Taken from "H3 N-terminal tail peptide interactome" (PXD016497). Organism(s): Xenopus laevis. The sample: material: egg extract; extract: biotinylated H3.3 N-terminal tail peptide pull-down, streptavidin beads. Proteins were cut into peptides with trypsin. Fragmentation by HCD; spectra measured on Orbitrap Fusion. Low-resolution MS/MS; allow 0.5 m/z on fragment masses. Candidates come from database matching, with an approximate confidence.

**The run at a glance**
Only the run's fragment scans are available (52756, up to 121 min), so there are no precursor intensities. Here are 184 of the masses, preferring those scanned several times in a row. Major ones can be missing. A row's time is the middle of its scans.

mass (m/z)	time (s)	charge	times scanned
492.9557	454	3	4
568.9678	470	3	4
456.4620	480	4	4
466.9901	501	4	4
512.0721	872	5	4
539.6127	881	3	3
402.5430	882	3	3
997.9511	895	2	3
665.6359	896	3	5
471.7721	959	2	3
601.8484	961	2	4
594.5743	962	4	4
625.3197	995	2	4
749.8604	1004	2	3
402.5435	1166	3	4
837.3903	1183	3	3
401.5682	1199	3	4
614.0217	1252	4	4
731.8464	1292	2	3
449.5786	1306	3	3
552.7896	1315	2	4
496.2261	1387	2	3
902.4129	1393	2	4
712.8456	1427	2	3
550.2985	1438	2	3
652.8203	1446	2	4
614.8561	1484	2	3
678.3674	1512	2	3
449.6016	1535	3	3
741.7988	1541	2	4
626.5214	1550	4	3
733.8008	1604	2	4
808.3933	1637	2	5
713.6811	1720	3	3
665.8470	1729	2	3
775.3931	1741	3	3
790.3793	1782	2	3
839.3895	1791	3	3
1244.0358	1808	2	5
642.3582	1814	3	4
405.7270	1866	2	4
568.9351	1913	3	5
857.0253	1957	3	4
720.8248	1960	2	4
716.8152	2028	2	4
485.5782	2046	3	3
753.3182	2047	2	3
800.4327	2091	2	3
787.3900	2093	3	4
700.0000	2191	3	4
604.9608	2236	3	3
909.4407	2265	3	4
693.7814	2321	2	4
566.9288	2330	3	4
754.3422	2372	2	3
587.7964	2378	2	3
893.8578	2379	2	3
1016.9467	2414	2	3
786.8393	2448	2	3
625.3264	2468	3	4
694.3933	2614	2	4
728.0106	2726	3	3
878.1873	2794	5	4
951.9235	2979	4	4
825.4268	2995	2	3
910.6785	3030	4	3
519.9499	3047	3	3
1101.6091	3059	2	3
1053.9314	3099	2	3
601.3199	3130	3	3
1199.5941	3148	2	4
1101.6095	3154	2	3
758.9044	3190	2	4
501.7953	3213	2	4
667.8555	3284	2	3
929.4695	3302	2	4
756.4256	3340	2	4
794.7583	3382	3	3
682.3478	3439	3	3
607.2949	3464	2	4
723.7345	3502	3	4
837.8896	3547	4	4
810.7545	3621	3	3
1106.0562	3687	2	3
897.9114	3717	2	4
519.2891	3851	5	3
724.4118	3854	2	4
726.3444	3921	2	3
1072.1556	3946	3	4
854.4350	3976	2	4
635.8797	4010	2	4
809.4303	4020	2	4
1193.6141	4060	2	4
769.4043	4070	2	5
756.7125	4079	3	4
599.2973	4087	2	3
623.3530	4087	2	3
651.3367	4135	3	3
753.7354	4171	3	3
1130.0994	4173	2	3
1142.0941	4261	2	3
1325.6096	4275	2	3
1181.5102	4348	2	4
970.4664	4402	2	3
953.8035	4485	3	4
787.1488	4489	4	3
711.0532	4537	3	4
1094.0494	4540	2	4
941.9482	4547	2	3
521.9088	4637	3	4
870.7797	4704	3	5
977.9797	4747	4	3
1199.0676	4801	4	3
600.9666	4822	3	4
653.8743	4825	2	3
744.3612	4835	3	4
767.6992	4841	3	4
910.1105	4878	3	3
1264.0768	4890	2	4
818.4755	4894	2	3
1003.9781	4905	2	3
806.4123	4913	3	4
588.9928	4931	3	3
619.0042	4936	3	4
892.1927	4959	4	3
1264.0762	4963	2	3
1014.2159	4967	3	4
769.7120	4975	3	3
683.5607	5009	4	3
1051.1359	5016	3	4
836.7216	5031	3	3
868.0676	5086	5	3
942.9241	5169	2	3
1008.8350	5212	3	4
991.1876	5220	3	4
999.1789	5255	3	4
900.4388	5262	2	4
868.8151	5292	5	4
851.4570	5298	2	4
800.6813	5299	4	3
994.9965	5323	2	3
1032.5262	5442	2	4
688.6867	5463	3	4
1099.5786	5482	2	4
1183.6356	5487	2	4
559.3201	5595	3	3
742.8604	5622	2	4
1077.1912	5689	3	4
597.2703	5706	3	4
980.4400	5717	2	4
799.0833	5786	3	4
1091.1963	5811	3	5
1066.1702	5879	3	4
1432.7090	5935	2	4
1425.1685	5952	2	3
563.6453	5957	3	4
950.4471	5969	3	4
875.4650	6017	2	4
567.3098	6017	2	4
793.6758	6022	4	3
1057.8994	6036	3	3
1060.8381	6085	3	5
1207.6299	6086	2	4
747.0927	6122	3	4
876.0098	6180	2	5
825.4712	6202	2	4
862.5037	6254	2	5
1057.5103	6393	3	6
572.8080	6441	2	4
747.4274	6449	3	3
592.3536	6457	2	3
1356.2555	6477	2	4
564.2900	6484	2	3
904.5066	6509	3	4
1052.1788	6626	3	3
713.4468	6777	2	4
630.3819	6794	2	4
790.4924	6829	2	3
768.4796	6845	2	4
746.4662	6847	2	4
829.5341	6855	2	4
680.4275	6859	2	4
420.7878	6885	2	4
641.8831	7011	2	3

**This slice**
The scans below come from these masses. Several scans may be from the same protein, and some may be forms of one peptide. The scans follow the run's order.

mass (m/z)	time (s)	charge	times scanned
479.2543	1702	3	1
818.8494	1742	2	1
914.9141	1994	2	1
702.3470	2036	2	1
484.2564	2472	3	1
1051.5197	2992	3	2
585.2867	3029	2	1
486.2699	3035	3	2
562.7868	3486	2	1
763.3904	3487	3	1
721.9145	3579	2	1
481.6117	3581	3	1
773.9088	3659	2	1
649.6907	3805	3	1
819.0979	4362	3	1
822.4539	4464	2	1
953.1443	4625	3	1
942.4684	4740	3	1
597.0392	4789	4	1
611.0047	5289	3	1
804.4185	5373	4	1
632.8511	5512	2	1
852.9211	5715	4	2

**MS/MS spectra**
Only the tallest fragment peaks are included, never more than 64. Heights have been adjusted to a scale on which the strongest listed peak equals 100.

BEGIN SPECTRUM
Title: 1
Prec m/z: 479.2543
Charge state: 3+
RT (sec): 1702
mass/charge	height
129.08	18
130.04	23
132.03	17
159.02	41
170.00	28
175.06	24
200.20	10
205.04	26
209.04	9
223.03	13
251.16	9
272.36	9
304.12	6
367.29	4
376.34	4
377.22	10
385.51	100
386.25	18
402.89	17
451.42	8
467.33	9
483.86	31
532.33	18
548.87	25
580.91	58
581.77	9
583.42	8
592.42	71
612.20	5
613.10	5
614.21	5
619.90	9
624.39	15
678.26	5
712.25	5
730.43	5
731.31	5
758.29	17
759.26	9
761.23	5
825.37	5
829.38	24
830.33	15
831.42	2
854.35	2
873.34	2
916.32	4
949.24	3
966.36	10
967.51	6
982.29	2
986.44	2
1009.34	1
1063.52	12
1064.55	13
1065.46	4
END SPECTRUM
Fragment annotation:
- y1, 175.06
- b2, 205.04
- y3^2, 209.04
- y2, 304.12
- y10^2, 483.86
- y11^2, 532.33
- y12^2, 580.91
- b7, 678.26
- y8, 758.29
- y8+i, 759.26
- y9, 829.38
- y9+i, 830.33
- y10, 966.36
- y10+i, 967.51
- y11, 1063.52
Proposed peptides:
* FGAPPHAGGGIGLER (confidence 0.99)

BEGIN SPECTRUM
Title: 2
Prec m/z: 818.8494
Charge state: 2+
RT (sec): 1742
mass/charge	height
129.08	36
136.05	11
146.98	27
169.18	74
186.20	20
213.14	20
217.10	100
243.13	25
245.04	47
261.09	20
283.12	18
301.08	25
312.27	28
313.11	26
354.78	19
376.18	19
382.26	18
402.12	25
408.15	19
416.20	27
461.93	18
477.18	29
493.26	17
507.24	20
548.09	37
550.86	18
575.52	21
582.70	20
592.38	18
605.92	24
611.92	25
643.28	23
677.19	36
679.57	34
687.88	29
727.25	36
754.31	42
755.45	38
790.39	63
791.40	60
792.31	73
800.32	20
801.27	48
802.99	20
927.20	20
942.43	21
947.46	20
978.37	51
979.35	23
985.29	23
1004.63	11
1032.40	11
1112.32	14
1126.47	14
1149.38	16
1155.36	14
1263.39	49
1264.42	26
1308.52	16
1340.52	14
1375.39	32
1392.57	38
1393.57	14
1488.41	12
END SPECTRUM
Fragment annotation:
- y1-H2O, 129.08
- y1, 146.98
- a2, 217.10
- b2, 245.04
- y4, 477.18
- y5, 548.09
- y6, 677.19
- y12-H2O^2, 687.88
- y7, 792.31
- b8-H2O, 942.43
- y8, 978.37
- y8+i, 979.35
- y10, 1149.38
- y11, 1263.39
- y11+i, 1264.42
- y12, 1392.57
- y12+i, 1393.57
Proposed peptides:
* LMENGNWDEANSEK (confidence 0.99)

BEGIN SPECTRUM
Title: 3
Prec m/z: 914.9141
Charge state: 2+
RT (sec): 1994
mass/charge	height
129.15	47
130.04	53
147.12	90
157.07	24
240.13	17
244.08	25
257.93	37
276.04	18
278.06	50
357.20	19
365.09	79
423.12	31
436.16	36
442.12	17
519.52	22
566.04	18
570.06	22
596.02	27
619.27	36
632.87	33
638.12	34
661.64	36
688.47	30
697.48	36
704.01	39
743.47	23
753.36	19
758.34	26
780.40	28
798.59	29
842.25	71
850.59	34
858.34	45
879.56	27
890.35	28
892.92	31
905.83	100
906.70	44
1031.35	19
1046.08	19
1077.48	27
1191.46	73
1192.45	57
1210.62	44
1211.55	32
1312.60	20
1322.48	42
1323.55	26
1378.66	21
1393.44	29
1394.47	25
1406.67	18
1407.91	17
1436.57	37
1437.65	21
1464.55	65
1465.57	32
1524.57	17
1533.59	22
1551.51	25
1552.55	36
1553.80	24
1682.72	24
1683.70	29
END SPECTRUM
Fragment annotation:
- y1-NH3, 130.04
- y1, 147.12
- a2, 157.07
- y2, 278.06
- y3, 365.09
- y4, 436.16
- b4, 442.12
- y6, 638.12
- b12^2, 697.48
- y7, 753.36
- y13^2, 758.34
- b7-H2O, 780.40
- y15^2, 858.34
- prec-H2O^2, 905.83
- y9, 1031.35
- b10, 1191.46
- b10+i, 1192.45
- b11, 1322.48
- b11+i, 1323.55
- b12, 1393.44
- b12+i, 1394.47
- b13, 1464.55
- b13+i, 1465.57
- b14-H2O, 1533.59
- b14, 1551.51
- b15, 1682.72
- b15+i, 1683.70
Proposed peptides:
* LAEQAERYDDMAASMK (confidence 0.99)

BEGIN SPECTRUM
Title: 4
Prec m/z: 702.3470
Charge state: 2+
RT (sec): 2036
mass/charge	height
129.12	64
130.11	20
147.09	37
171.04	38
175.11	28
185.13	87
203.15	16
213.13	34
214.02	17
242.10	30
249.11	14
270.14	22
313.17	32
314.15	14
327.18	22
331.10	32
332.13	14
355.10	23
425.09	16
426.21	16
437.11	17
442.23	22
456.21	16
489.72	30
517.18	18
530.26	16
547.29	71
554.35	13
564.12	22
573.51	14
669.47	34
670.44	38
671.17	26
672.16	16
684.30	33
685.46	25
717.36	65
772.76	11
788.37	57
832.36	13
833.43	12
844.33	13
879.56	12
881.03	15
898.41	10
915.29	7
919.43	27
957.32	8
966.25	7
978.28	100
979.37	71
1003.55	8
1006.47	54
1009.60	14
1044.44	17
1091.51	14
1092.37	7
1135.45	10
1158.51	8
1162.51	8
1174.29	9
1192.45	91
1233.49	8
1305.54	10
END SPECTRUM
Fragment annotation:
- y1-H2O, 129.12
- y1, 147.09
- b2, 171.04
- b3, 242.10
- b4, 313.17
- b5, 426.21
- y9^2, 489.72
- y5, 564.12
- y9, 978.28
- y9+i, 979.37
- y10, 1091.51
- y10+i, 1092.37
- y11, 1162.51
- y12, 1233.49
Proposed peptides:
* VAAALPGMESSQDK (confidence 0.95)

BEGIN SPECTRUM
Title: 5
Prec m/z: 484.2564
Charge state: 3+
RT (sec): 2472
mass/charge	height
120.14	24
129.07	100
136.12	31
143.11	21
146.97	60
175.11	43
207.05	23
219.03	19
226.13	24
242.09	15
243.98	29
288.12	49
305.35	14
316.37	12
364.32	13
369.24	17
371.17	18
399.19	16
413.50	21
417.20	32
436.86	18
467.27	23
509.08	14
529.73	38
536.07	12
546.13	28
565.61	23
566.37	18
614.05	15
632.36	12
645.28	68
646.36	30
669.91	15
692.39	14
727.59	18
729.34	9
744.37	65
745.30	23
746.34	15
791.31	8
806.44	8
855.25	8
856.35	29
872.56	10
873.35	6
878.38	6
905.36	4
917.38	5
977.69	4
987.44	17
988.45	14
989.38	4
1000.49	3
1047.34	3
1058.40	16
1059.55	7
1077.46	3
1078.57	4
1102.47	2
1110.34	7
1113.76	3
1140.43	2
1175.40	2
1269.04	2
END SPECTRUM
Fragment annotation:
- imm F, 120.14
- a2, 146.97
- y1, 175.11
- y2, 288.12
- y3-H2O, 399.19
- y3, 417.20
- y7^2, 436.86
- y9^2, 529.73
- y4, 546.13
- y10^2, 565.61
- y5, 645.28
- y5+i, 646.36
- y6, 744.37
- y6+i, 745.30
- b8, 806.44
- y7, 872.56
- b9, 905.36
- y8, 987.44
- y9, 1058.40
- y9+i, 1059.55
Proposed peptides:
* SSFAADKVVEEIR (confidence 0.99)

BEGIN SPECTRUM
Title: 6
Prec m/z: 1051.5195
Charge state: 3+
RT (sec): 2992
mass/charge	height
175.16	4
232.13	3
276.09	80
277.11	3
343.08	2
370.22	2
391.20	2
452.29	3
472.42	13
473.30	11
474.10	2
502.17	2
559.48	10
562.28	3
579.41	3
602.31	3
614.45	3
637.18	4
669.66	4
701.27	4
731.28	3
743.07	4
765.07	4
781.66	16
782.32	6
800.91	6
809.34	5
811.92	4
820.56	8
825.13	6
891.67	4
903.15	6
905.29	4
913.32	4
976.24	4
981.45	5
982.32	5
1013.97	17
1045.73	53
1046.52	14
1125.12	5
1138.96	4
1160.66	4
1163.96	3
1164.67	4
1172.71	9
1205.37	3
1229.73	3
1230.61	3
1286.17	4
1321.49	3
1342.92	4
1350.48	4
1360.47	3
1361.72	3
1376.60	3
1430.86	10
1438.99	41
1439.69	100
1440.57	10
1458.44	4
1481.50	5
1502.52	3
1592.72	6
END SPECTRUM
Fragment annotation:
- y1, 175.16
- y2, 276.09
- y3, 391.20
- b4, 452.29
- y4-NH3, 502.17
- y10^2 or b10-H2O^2, 559.48
- y14^2, 781.66
- b7, 809.34
- b15^2, 825.13
- y27^3, 1013.97
- prec-H2O^3, 1045.73
- b20^2, 1125.12
- b21^2, 1160.66
- y21^2, 1172.71
- b12, 1361.72
- b26^2, 1439.69
Proposed peptides:
* LPLQLEDAVRPETEGEEEGRATVNQDTR (confidence 0.90)

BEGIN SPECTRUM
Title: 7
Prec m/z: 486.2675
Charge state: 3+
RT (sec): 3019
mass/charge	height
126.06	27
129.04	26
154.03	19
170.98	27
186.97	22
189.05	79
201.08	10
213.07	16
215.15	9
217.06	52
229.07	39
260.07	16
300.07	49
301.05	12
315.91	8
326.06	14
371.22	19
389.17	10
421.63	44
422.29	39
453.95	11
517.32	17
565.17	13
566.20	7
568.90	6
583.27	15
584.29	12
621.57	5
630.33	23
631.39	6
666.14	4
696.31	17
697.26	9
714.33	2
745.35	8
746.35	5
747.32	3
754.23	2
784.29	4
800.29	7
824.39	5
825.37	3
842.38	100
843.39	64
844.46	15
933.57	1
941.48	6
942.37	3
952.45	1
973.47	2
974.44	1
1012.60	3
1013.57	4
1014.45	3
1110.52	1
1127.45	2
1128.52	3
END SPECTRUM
Fragment annotation:
- y1-H2O, 129.04
- a2, 189.05
- b2, 217.06
- y2, 260.07
- y5^2, 315.91
- y3, 389.17
- y7^2, 421.63
- y4, 517.32
- y5, 630.33
- y5+i, 631.39
- y6, 745.35
- y6+i, 746.35
- y7-H2O, 824.39
- y7, 842.38
- y7+i, 843.39
- y8, 941.48
- y8+i, 942.37
- y9, 1012.60
- y10, 1127.45
Proposed peptides:
* SELDAVPDIKELK (confidence 0.99)

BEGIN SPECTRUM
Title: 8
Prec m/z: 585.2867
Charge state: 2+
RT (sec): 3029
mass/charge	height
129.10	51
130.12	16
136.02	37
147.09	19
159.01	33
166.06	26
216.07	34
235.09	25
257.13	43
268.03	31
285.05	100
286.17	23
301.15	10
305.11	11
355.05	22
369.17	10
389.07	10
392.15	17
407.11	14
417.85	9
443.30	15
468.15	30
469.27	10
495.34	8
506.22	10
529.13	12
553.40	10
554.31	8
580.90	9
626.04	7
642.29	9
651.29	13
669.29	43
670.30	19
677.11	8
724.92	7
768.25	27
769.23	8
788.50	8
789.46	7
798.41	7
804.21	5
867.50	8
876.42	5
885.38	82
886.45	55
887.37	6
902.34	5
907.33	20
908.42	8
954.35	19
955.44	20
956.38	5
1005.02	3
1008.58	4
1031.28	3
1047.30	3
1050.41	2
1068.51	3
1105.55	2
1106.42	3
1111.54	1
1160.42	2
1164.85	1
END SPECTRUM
Fragment annotation:
- y1-H2O, 129.10
- imm Y, 136.02
- y1, 147.09
- imm W, 159.01
- b2, 216.07
- y3-H2O, 389.07
- y3, 407.11
- y4, 506.22
- y5-H2O, 651.29
- y5, 669.29
- y5+i, 670.30
- y6, 768.25
- y6+i, 769.23
- y7, 954.35
- y8-H2O, 1050.41
- y8, 1068.51
Proposed peptides:
* TNWVYVEMK (confidence 0.99)

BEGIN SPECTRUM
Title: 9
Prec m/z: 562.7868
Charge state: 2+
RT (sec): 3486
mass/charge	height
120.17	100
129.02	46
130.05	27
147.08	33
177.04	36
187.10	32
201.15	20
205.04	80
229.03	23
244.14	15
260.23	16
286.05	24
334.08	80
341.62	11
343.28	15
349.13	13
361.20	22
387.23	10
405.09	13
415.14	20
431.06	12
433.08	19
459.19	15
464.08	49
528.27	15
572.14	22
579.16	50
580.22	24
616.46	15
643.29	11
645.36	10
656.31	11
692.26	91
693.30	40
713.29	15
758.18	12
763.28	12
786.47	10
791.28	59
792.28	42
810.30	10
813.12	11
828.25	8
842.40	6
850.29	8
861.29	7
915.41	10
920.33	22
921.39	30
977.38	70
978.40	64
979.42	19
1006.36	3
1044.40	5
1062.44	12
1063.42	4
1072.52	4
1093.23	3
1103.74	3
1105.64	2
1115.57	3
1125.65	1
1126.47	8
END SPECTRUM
Fragment annotation:
- y1-H2O, 129.02
- y1, 147.08
- a2, 177.04
- b2, 205.04
- y2, 260.23
- b3, 334.08
- y3, 361.20
- y7-H2O^2, 387.23
- a4, 405.09
- b4-H2O, 415.14
- b4, 433.08
- y4, 464.08
- b5-H2O, 528.27
- y5, 579.16
- y5+i, 580.22
- b6-H2O, 643.29
- y6, 692.26
- y6+i, 693.30
- y7, 791.28
- y8, 920.33
- y9, 977.38
Proposed peptides:
* FGEVLDCTIK (confidence 0.85)
* FGEVLDCTLK (confidence 0.15)
Leucine and isoleucine cannot be told apart here.

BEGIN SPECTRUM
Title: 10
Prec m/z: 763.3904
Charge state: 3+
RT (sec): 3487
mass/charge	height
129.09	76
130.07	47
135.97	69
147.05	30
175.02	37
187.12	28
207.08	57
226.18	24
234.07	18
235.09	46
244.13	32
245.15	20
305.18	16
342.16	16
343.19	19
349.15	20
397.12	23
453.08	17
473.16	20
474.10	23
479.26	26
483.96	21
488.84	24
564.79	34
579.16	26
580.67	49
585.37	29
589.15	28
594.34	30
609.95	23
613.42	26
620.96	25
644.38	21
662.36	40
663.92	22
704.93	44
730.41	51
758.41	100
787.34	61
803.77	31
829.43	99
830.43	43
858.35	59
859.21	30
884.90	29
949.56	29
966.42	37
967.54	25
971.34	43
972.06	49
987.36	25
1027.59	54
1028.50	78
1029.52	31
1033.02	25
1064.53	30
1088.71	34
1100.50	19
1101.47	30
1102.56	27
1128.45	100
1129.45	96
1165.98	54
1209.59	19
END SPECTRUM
Relative to scan 1, the neutral mass is about 852.41 Da heavier. The peaks in common include scan 1's y1, y8, y9, y10, y10^2 and y12^2.
Fragment annotation:
- imm Y, 135.97
- y1, 175.02
- a2, 207.08
- b2, 235.09
- b6^2 or y11-H2O^3, 349.15
- y4, 474.10
- y15^3, 479.26
- y10^2, 483.96
- b10^2, 564.79
- y12^2, 580.67
- b11^2, 613.42
- y6, 644.38
- b13^2, 730.41
- y8, 758.41
- y9, 829.43
- y9+i, 830.43
- y10, 966.42
- y10+i, 967.54
- y19^2, 971.34
- y20^2, 1027.59
- b10, 1128.45
Proposed peptides:
* AYIDSFRFGAPPHAGGGIGLER (confidence 0.90)

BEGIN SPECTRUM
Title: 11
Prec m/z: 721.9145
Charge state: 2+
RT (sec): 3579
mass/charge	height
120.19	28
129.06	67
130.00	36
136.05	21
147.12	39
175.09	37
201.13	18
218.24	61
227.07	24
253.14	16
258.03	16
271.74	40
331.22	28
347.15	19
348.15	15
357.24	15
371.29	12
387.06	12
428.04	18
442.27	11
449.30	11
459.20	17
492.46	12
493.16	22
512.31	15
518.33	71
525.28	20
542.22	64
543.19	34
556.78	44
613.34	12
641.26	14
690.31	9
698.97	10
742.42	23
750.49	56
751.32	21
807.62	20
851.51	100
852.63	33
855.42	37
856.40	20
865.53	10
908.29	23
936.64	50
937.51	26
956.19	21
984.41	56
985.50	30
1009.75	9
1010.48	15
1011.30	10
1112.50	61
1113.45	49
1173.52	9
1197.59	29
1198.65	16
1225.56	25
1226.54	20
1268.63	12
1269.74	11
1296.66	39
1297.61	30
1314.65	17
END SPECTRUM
Fragment annotation:
- y1-H2O, 129.06
- y1, 147.12
- y2-NH3, 201.13
- y2, 218.24
- b2-NH3, 253.14
- y3, 331.22
- y4-NH3, 442.27
- y4, 459.20
- b4, 512.31
- b9^2, 556.78
- a5, 613.34
- b5, 641.26
- b6, 742.42
- b7, 855.42
- b7+i, 856.40
- b8, 984.41
- b8+i, 985.50
- b9, 1112.50
- b9+i, 1113.45
- y10, 1173.52
- a10, 1197.59
- b10, 1225.56
- b10+i, 1226.54
- a11, 1268.63
- b11, 1296.66
- b11+i, 1297.61
Proposed peptides:
* LRLEETLEQLAK (confidence 0.99)

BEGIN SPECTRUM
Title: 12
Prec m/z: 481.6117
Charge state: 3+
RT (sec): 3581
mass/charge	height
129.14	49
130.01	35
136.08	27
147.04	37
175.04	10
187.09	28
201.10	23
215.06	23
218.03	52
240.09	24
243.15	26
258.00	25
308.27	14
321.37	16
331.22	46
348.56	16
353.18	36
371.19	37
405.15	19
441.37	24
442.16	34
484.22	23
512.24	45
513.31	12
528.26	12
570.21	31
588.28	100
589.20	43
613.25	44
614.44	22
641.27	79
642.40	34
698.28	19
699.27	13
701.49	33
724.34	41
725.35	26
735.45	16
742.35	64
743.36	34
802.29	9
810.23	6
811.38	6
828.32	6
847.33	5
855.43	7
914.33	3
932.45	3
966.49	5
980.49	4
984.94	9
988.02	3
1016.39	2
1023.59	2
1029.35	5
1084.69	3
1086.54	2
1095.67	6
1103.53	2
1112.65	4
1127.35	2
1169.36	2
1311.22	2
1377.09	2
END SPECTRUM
The same neutral mass as scan 11, in a different charge state and at about the same time. The peaks in common include that scan's b4, b5, b6, b7, b9, y1, y2 and y3.
Fragment annotation:
- y1-H2O, 129.14
- b2^2, 136.08
- y1, 147.04
- y2-NH3, 201.10
- y2, 218.03
- b5^2, 321.37
- y3, 331.22
- y4-NH3, 442.16
- b4, 512.24
- b4+i, 513.31
- y5, 588.28
- y5+i, 589.20
- b10^2, 613.25
- b5, 641.27
- b5+i, 642.40
- y6, 701.49
- b6-H2O, 724.34
- b6, 742.35
- b6+i, 743.36
- y7, 802.29
- b7, 855.43
- y8-NH3, 914.33
- b8-H2O, 966.49
- b9, 1112.65
Proposed peptides:
* LRLEETLEQLAK (confidence 0.99)

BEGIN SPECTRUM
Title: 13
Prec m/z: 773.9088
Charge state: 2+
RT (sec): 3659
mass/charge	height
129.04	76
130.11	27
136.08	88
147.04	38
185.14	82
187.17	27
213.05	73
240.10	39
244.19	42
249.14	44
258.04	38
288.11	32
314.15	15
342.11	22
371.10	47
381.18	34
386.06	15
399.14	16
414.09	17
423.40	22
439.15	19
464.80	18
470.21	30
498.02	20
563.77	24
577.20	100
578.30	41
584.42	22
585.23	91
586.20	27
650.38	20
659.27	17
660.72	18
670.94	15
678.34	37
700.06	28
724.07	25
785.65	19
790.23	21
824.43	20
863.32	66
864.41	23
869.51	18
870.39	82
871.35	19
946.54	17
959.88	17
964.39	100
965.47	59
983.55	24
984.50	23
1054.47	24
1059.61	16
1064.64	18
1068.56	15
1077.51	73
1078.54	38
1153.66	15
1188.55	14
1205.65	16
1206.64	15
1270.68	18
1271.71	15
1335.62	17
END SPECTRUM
Fragment annotation:
- y1-H2O, 129.04
- imm Y, 136.08
- y1, 147.04
- a2, 249.14
- y4-H2O, 470.21
- y5, 585.23
- y5+i, 586.20
- b6-H2O, 659.27
- y6, 700.06
- y8, 870.39
- y8+i, 871.35
- y9, 983.55
- y10, 1054.47
- b10, 1059.61
- y12, 1270.68
- y12+i, 1271.71
Proposed peptides:
* LYSEALGIDPNNIK (confidence 0.99)

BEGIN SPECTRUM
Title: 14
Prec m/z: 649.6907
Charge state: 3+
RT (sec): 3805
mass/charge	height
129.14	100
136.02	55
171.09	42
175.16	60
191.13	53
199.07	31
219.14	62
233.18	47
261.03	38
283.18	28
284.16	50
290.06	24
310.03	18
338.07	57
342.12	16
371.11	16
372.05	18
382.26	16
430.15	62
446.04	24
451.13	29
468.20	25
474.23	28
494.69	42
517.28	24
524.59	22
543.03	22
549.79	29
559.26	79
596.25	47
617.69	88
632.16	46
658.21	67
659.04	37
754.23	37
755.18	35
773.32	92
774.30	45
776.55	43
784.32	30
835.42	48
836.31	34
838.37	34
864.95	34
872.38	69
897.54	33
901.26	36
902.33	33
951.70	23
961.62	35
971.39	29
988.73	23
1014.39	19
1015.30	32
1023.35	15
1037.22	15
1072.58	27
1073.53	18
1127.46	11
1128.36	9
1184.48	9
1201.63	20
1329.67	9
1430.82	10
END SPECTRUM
Fragment annotation:
- y1, 175.16
- a2, 191.13
- b2, 219.14
- b3, 290.06
- y4, 430.15
- b5, 517.28
- y5, 559.26
- y6, 658.21
- y6+i, 659.04
- y7, 773.32
- y7+i, 774.30
- y16^2, 864.95
- y8, 872.38
- y10, 1072.58
- y10+i, 1073.53
- y11-NH3, 1184.48
- y11, 1201.63
- y12, 1329.67
- y13, 1430.82
Proposed peptides:
* FAANITKESIVDVEGVVR (confidence 0.99)

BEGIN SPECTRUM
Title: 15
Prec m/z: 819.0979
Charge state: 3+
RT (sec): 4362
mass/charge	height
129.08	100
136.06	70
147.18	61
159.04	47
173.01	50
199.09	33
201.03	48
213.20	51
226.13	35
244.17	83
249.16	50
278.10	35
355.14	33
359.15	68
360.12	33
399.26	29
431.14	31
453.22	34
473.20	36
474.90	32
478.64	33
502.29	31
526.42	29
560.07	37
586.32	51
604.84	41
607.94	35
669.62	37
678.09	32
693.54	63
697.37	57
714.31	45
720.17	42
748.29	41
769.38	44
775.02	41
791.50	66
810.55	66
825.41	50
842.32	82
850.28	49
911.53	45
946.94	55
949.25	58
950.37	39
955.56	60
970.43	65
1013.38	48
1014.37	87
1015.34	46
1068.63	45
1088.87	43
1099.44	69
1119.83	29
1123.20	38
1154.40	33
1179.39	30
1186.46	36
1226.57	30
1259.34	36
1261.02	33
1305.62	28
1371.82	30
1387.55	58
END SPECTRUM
Fragment annotation: no ion series assigned
Proposed peptides: unassigned

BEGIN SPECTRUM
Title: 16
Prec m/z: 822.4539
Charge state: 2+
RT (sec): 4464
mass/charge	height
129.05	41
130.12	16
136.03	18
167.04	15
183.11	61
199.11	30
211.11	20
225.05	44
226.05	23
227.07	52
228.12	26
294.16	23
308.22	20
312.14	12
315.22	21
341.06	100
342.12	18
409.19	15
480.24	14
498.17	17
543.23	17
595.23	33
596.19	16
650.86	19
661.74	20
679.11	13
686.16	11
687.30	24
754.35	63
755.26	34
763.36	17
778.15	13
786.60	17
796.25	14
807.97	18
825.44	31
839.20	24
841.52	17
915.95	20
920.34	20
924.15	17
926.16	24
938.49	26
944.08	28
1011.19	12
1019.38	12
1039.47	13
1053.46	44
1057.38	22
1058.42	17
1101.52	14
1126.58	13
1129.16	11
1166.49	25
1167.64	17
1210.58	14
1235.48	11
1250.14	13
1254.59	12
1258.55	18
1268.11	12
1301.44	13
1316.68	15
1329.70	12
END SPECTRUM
Fragment annotation:
- y1-H2O, 129.05
- imm Y, 136.03
- b2-NH3, 211.11
- b3, 315.22
- y3-H2O, 341.06
- y5, 543.23
- y7, 754.35
- y7+i, 755.26
- y8, 825.44
- y9, 938.49
- y10, 1053.46
- b10, 1101.52
- y11, 1166.49
- y11+i, 1167.64
- y12, 1329.70
Proposed peptides:
* LNSYLDLAPNPSLVK (confidence 0.99)

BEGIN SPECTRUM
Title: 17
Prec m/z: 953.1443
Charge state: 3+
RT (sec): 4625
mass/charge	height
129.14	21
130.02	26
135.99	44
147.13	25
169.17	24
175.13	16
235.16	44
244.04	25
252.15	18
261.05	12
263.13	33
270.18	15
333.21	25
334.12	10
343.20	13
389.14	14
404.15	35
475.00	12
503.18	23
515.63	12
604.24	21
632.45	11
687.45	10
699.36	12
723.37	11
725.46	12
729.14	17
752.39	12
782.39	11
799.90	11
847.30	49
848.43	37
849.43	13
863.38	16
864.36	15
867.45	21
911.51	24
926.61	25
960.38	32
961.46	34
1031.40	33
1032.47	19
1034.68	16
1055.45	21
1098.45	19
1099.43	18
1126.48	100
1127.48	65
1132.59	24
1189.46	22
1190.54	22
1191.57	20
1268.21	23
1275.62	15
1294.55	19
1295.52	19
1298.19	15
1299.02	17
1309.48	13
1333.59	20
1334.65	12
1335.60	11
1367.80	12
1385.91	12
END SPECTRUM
Fragment annotation: no ion series assigned
Proposed peptides: no peptide assigned

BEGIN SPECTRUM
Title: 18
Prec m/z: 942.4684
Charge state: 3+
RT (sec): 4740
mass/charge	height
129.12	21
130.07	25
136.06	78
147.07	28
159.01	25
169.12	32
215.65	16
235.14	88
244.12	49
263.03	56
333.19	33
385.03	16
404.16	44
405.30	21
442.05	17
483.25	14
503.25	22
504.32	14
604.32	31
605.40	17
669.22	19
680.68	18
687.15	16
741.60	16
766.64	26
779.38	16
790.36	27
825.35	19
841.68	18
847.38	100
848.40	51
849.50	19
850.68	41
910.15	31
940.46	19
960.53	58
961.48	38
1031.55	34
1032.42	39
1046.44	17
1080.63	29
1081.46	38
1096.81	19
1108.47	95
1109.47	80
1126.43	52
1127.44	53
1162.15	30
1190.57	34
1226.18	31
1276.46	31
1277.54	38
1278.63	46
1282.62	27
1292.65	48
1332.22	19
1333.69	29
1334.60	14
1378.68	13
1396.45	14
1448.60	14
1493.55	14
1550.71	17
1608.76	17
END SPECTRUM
Fragment annotation:
- y1-H2O, 129.12
- y1-NH3, 130.07
- imm Y, 136.06
- y1, 147.07
- imm W, 159.01
- a2, 235.14
- b2, 263.03
- y2, 333.19
- y3, 404.16
- y4, 503.25
- y5, 604.32
- b13-H2O^2 or b13-NH3^2, 680.68
- y15^2 or b15-H2O^2, 766.64
- y6, 790.36
- a7, 825.35
- y7, 847.38
- y7+i, 848.40
- y17^2, 850.68
- a8, 940.46
- y8, 960.53
- y8+i, 961.48
- y9, 1031.55
- b10-H2O, 1108.47
- b10-H2O+i, 1109.47
- b10, 1126.43
- b23^2, 1162.15
- y12, 1276.46
- b12-NH3, 1277.54
- y25^2, 1282.62
- y13, 1333.69
- y13+i, 1334.60
- y14, 1448.60
Proposed peptides:
* YVLTGRYDSAPAT(-18.01)DGSGTALGWTVAWK (confidence 0.50)
* YVLTGRYDSAPATD(-18.01)GSGTALGWTVAWK (confidence 0.25)
* YVLTGRYDSAPATDGSGT(-18.01)ALGWTVAWK (confidence 0.05)
* none of these (confidence 0.20)
The doubt is over which residue is modified.

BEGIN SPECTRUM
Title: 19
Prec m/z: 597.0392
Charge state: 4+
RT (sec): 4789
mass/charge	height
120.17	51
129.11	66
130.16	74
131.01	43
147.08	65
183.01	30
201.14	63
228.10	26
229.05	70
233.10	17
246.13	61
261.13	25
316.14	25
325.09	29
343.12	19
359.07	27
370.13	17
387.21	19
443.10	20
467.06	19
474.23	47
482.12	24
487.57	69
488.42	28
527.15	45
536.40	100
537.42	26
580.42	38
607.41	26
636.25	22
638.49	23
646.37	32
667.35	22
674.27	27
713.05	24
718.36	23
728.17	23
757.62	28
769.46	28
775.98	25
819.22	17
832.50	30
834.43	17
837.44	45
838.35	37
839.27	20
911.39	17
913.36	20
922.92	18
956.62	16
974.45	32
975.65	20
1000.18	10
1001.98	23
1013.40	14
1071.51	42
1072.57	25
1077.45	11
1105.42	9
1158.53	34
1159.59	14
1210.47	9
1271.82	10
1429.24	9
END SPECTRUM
Fragment annotation: no ion series assigned
Proposed peptides: unassigned

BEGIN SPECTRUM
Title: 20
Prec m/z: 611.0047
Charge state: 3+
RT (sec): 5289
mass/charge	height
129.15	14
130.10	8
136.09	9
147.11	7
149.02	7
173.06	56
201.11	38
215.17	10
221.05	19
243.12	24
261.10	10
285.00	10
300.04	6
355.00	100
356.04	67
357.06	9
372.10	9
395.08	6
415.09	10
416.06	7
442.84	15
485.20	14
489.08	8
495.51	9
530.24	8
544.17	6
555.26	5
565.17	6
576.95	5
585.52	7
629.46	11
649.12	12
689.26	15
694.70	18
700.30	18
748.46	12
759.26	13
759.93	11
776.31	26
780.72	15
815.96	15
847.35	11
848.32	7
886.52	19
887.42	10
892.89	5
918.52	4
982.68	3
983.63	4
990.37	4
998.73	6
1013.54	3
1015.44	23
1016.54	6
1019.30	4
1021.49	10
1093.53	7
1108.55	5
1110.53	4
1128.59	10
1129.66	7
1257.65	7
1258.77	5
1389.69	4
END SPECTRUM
Fragment annotation:
- y1, 147.11
- a2, 173.06
- b2, 201.11
- y2-H2O, 243.12
- y2, 261.10
- a4, 415.09
- y4, 530.24
- y11^2, 629.46
- y12^2, 694.70
- y6, 700.30
- y13^2, 759.26
- y14^2, 815.96
- y8, 886.52
- y8+i, 887.42
- y9, 1015.44
- y9+i, 1016.54
- y10-H2O, 1110.53
- y10, 1128.59
- y10+i, 1129.66
- y11, 1257.65
- y11+i, 1258.77
Proposed peptides:
* SLLEMELESVGIRLNK (confidence 0.99)

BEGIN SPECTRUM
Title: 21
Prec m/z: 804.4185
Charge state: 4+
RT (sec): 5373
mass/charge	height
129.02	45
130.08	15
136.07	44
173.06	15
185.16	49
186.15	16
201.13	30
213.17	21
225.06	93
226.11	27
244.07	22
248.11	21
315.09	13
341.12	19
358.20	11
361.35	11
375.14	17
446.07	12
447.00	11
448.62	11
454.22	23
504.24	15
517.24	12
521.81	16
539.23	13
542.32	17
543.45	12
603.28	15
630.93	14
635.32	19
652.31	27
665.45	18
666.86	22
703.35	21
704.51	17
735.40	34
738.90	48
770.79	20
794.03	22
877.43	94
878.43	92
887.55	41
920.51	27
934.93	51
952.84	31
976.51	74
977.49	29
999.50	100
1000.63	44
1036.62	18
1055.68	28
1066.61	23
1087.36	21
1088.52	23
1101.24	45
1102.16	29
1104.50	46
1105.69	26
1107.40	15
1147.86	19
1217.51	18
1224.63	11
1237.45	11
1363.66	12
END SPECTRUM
Fragment annotation:
- y1-H2O, 129.02
- imm Y, 136.07
- b2, 225.06
- y2, 248.11
- y3, 361.35
- b5-H2O, 504.24
- y5-H2O, 603.28
- b6, 635.32
- b12^2, 665.45
- b17^3, 666.86
- y6, 735.40
- b13^2, 738.90
- y8, 877.43
- b16^2, 934.93
- y9, 976.51
- y9+i, 977.49
- b17^2, 999.50
- y10, 1104.50
- y10+i, 1105.69
- y11 or y21-H2O^2, 1217.51
Proposed peptides:
* SHPSILKIPNELFYDNELQVAANEMITK (confidence 0.99)

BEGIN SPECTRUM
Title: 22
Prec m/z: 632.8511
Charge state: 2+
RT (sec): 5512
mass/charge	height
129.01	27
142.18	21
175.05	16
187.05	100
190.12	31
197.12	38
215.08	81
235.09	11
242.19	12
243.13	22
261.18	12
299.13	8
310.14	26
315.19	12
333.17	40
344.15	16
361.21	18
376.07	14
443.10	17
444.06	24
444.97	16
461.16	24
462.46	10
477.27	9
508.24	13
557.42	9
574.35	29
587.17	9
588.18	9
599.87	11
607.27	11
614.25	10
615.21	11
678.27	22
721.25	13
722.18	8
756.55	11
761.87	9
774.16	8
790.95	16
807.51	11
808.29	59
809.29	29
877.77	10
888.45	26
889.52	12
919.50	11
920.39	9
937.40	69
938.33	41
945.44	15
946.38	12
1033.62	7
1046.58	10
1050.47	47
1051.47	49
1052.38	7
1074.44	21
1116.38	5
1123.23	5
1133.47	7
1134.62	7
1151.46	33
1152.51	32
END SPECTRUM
Fragment annotation:
- y1-H2O, 129.01
- a2, 187.05
- b2-H2O, 197.12
- b2, 215.08
- b3-H2O, 310.14
- y2-H2O, 315.19
- y2, 333.17
- y5^2, 361.21
- y3-H2O, 443.10
- y3, 461.16
- y4, 574.35
- y5, 721.25
- y5+i, 722.18
- y6, 808.29
- y6+i, 809.29
- y7, 937.40
- y7+i, 938.33
- y8-NH3, 1033.62
- y8, 1050.47
- y9-H2O, 1133.47
- y9-NH3, 1134.62
- y9, 1151.46
Proposed peptides:
* ITLESFLQWK (confidence 0.99)

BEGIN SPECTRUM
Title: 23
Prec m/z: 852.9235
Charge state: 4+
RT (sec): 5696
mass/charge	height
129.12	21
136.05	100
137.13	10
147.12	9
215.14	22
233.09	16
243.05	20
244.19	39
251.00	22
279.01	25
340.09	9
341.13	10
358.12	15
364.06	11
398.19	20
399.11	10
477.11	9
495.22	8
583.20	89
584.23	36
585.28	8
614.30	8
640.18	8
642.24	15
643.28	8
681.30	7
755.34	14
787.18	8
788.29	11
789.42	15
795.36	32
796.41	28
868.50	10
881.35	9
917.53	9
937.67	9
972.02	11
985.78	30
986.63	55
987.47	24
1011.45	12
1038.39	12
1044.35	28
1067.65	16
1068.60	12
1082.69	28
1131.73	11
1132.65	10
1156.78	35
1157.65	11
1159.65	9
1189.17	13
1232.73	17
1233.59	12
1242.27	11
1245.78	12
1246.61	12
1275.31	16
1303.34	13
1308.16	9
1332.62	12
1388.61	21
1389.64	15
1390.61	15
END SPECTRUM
Fragment annotation:
- y1-H2O, 129.12
- imm Y, 136.05
- y1, 147.12
- y2, 244.19
- a2, 251.00
- b2, 279.01
- y3-H2O, 340.09
- y3-NH3, 341.13
- y3, 358.12
- y7^2, 398.19
- b4-H2O, 477.11
- b4, 495.22
- y5, 583.20
- y5+i, 584.23
- b5, 642.24
- y6-NH3, 681.30
- y7, 795.36
- y15^2, 881.35
- y16^2, 937.67
- y24^3, 972.02
- y18^2, 1067.65
- y19^2, 1131.73
- y20^2, 1189.17
- b20-H2O^2, 1232.73
- y21^2, 1245.78
- a10, 1246.61
Proposed peptides:
* YDTDFYILDKYPLAVRPFYTMPDPQNPK isolated at M+1 (confidence 0.99)

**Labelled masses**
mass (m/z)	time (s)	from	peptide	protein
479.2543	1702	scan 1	FGAPPHAGGGIGLER	dars1.L
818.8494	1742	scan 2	LMENGNWDEANSEK	osbp.S
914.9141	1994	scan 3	LAEQAERYDDMAASMK	ywhaq.L
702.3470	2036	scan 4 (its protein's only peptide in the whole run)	VAAALPGMESSQDK	rab6a.S (rests on one peptide)
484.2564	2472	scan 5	SSFAADKVVEEIR	hsd17b4.L
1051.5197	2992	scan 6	LPLQLEDAVRPETEGEEEGRATVNQDTR	dars1.L
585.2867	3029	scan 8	TNWVYVEMK	Thyroglobulin type-1 domain-containing protein (A0A974CS18)
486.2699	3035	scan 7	SELDAVPDIKELK	RNA helicase (A0A974DNL4)
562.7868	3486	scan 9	FGEVLDCTIK	hnrnpdl-a (or a close relative)
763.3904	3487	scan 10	AYIDSFRFGAPPHAGGGIGLER	dars1.L
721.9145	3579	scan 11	LRLEETLEQLAK	osbp.S
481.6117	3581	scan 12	LRLEETLEQLAK	osbp.S
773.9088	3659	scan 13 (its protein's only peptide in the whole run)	LYSEALGIDPNNIK	dnajc7.L (rests on one peptide)
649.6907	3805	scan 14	FAANITKESIVDVEGVVR	dars1.L
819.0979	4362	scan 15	unassigned	-
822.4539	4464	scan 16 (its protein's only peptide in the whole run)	LNSYLDLAPNPSLVK	LOC495502 protein (Q3B8L5) (rests on one peptide)
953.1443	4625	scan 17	unassigned	-
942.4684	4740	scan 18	YVLTGRYDSAPAT(-18.01)DGSGTALGWTVAWK (only a guess)	Streptavidin (P22629) of Streptomyces avidinii, a contaminant, if the peptide is right
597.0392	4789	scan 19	unassigned	-
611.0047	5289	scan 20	SLLEMELESVGIRLNK	drg2.S
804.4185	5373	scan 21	SHPSILKIPNELFYDNELQVAANEMITK	RNA helicase (A0A974DNL4)
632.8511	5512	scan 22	ITLESFLQWK	zc3h15
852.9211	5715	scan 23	YDTDFYILDKYPLAVRPFYTMPDPQNPK isolated at M+1	dars1.L

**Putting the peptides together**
- Scans 1, 6, 10, 14 and 23: 5 peptides of Aspartate--tRNA ligase, cytoplasmic (dars1.L, A0A8J0TR49). These scans cover residues 136-153, 184-211, 416-443 and 486-507 of its 533 residues.
- Scans 2, 11 and 12: 2 peptides of Oxysterol-binding protein (osbp.S, A0A8J0T6A2). These scans cover residues 351-362 and 767-780 of its 851 residues.
- Scans 7 and 21: 2 peptides of RNA helicase (XELAEV_18012344mg, A0A974DNL4). These scans cover residues 771-798 and 883-895 of its 1027 residues.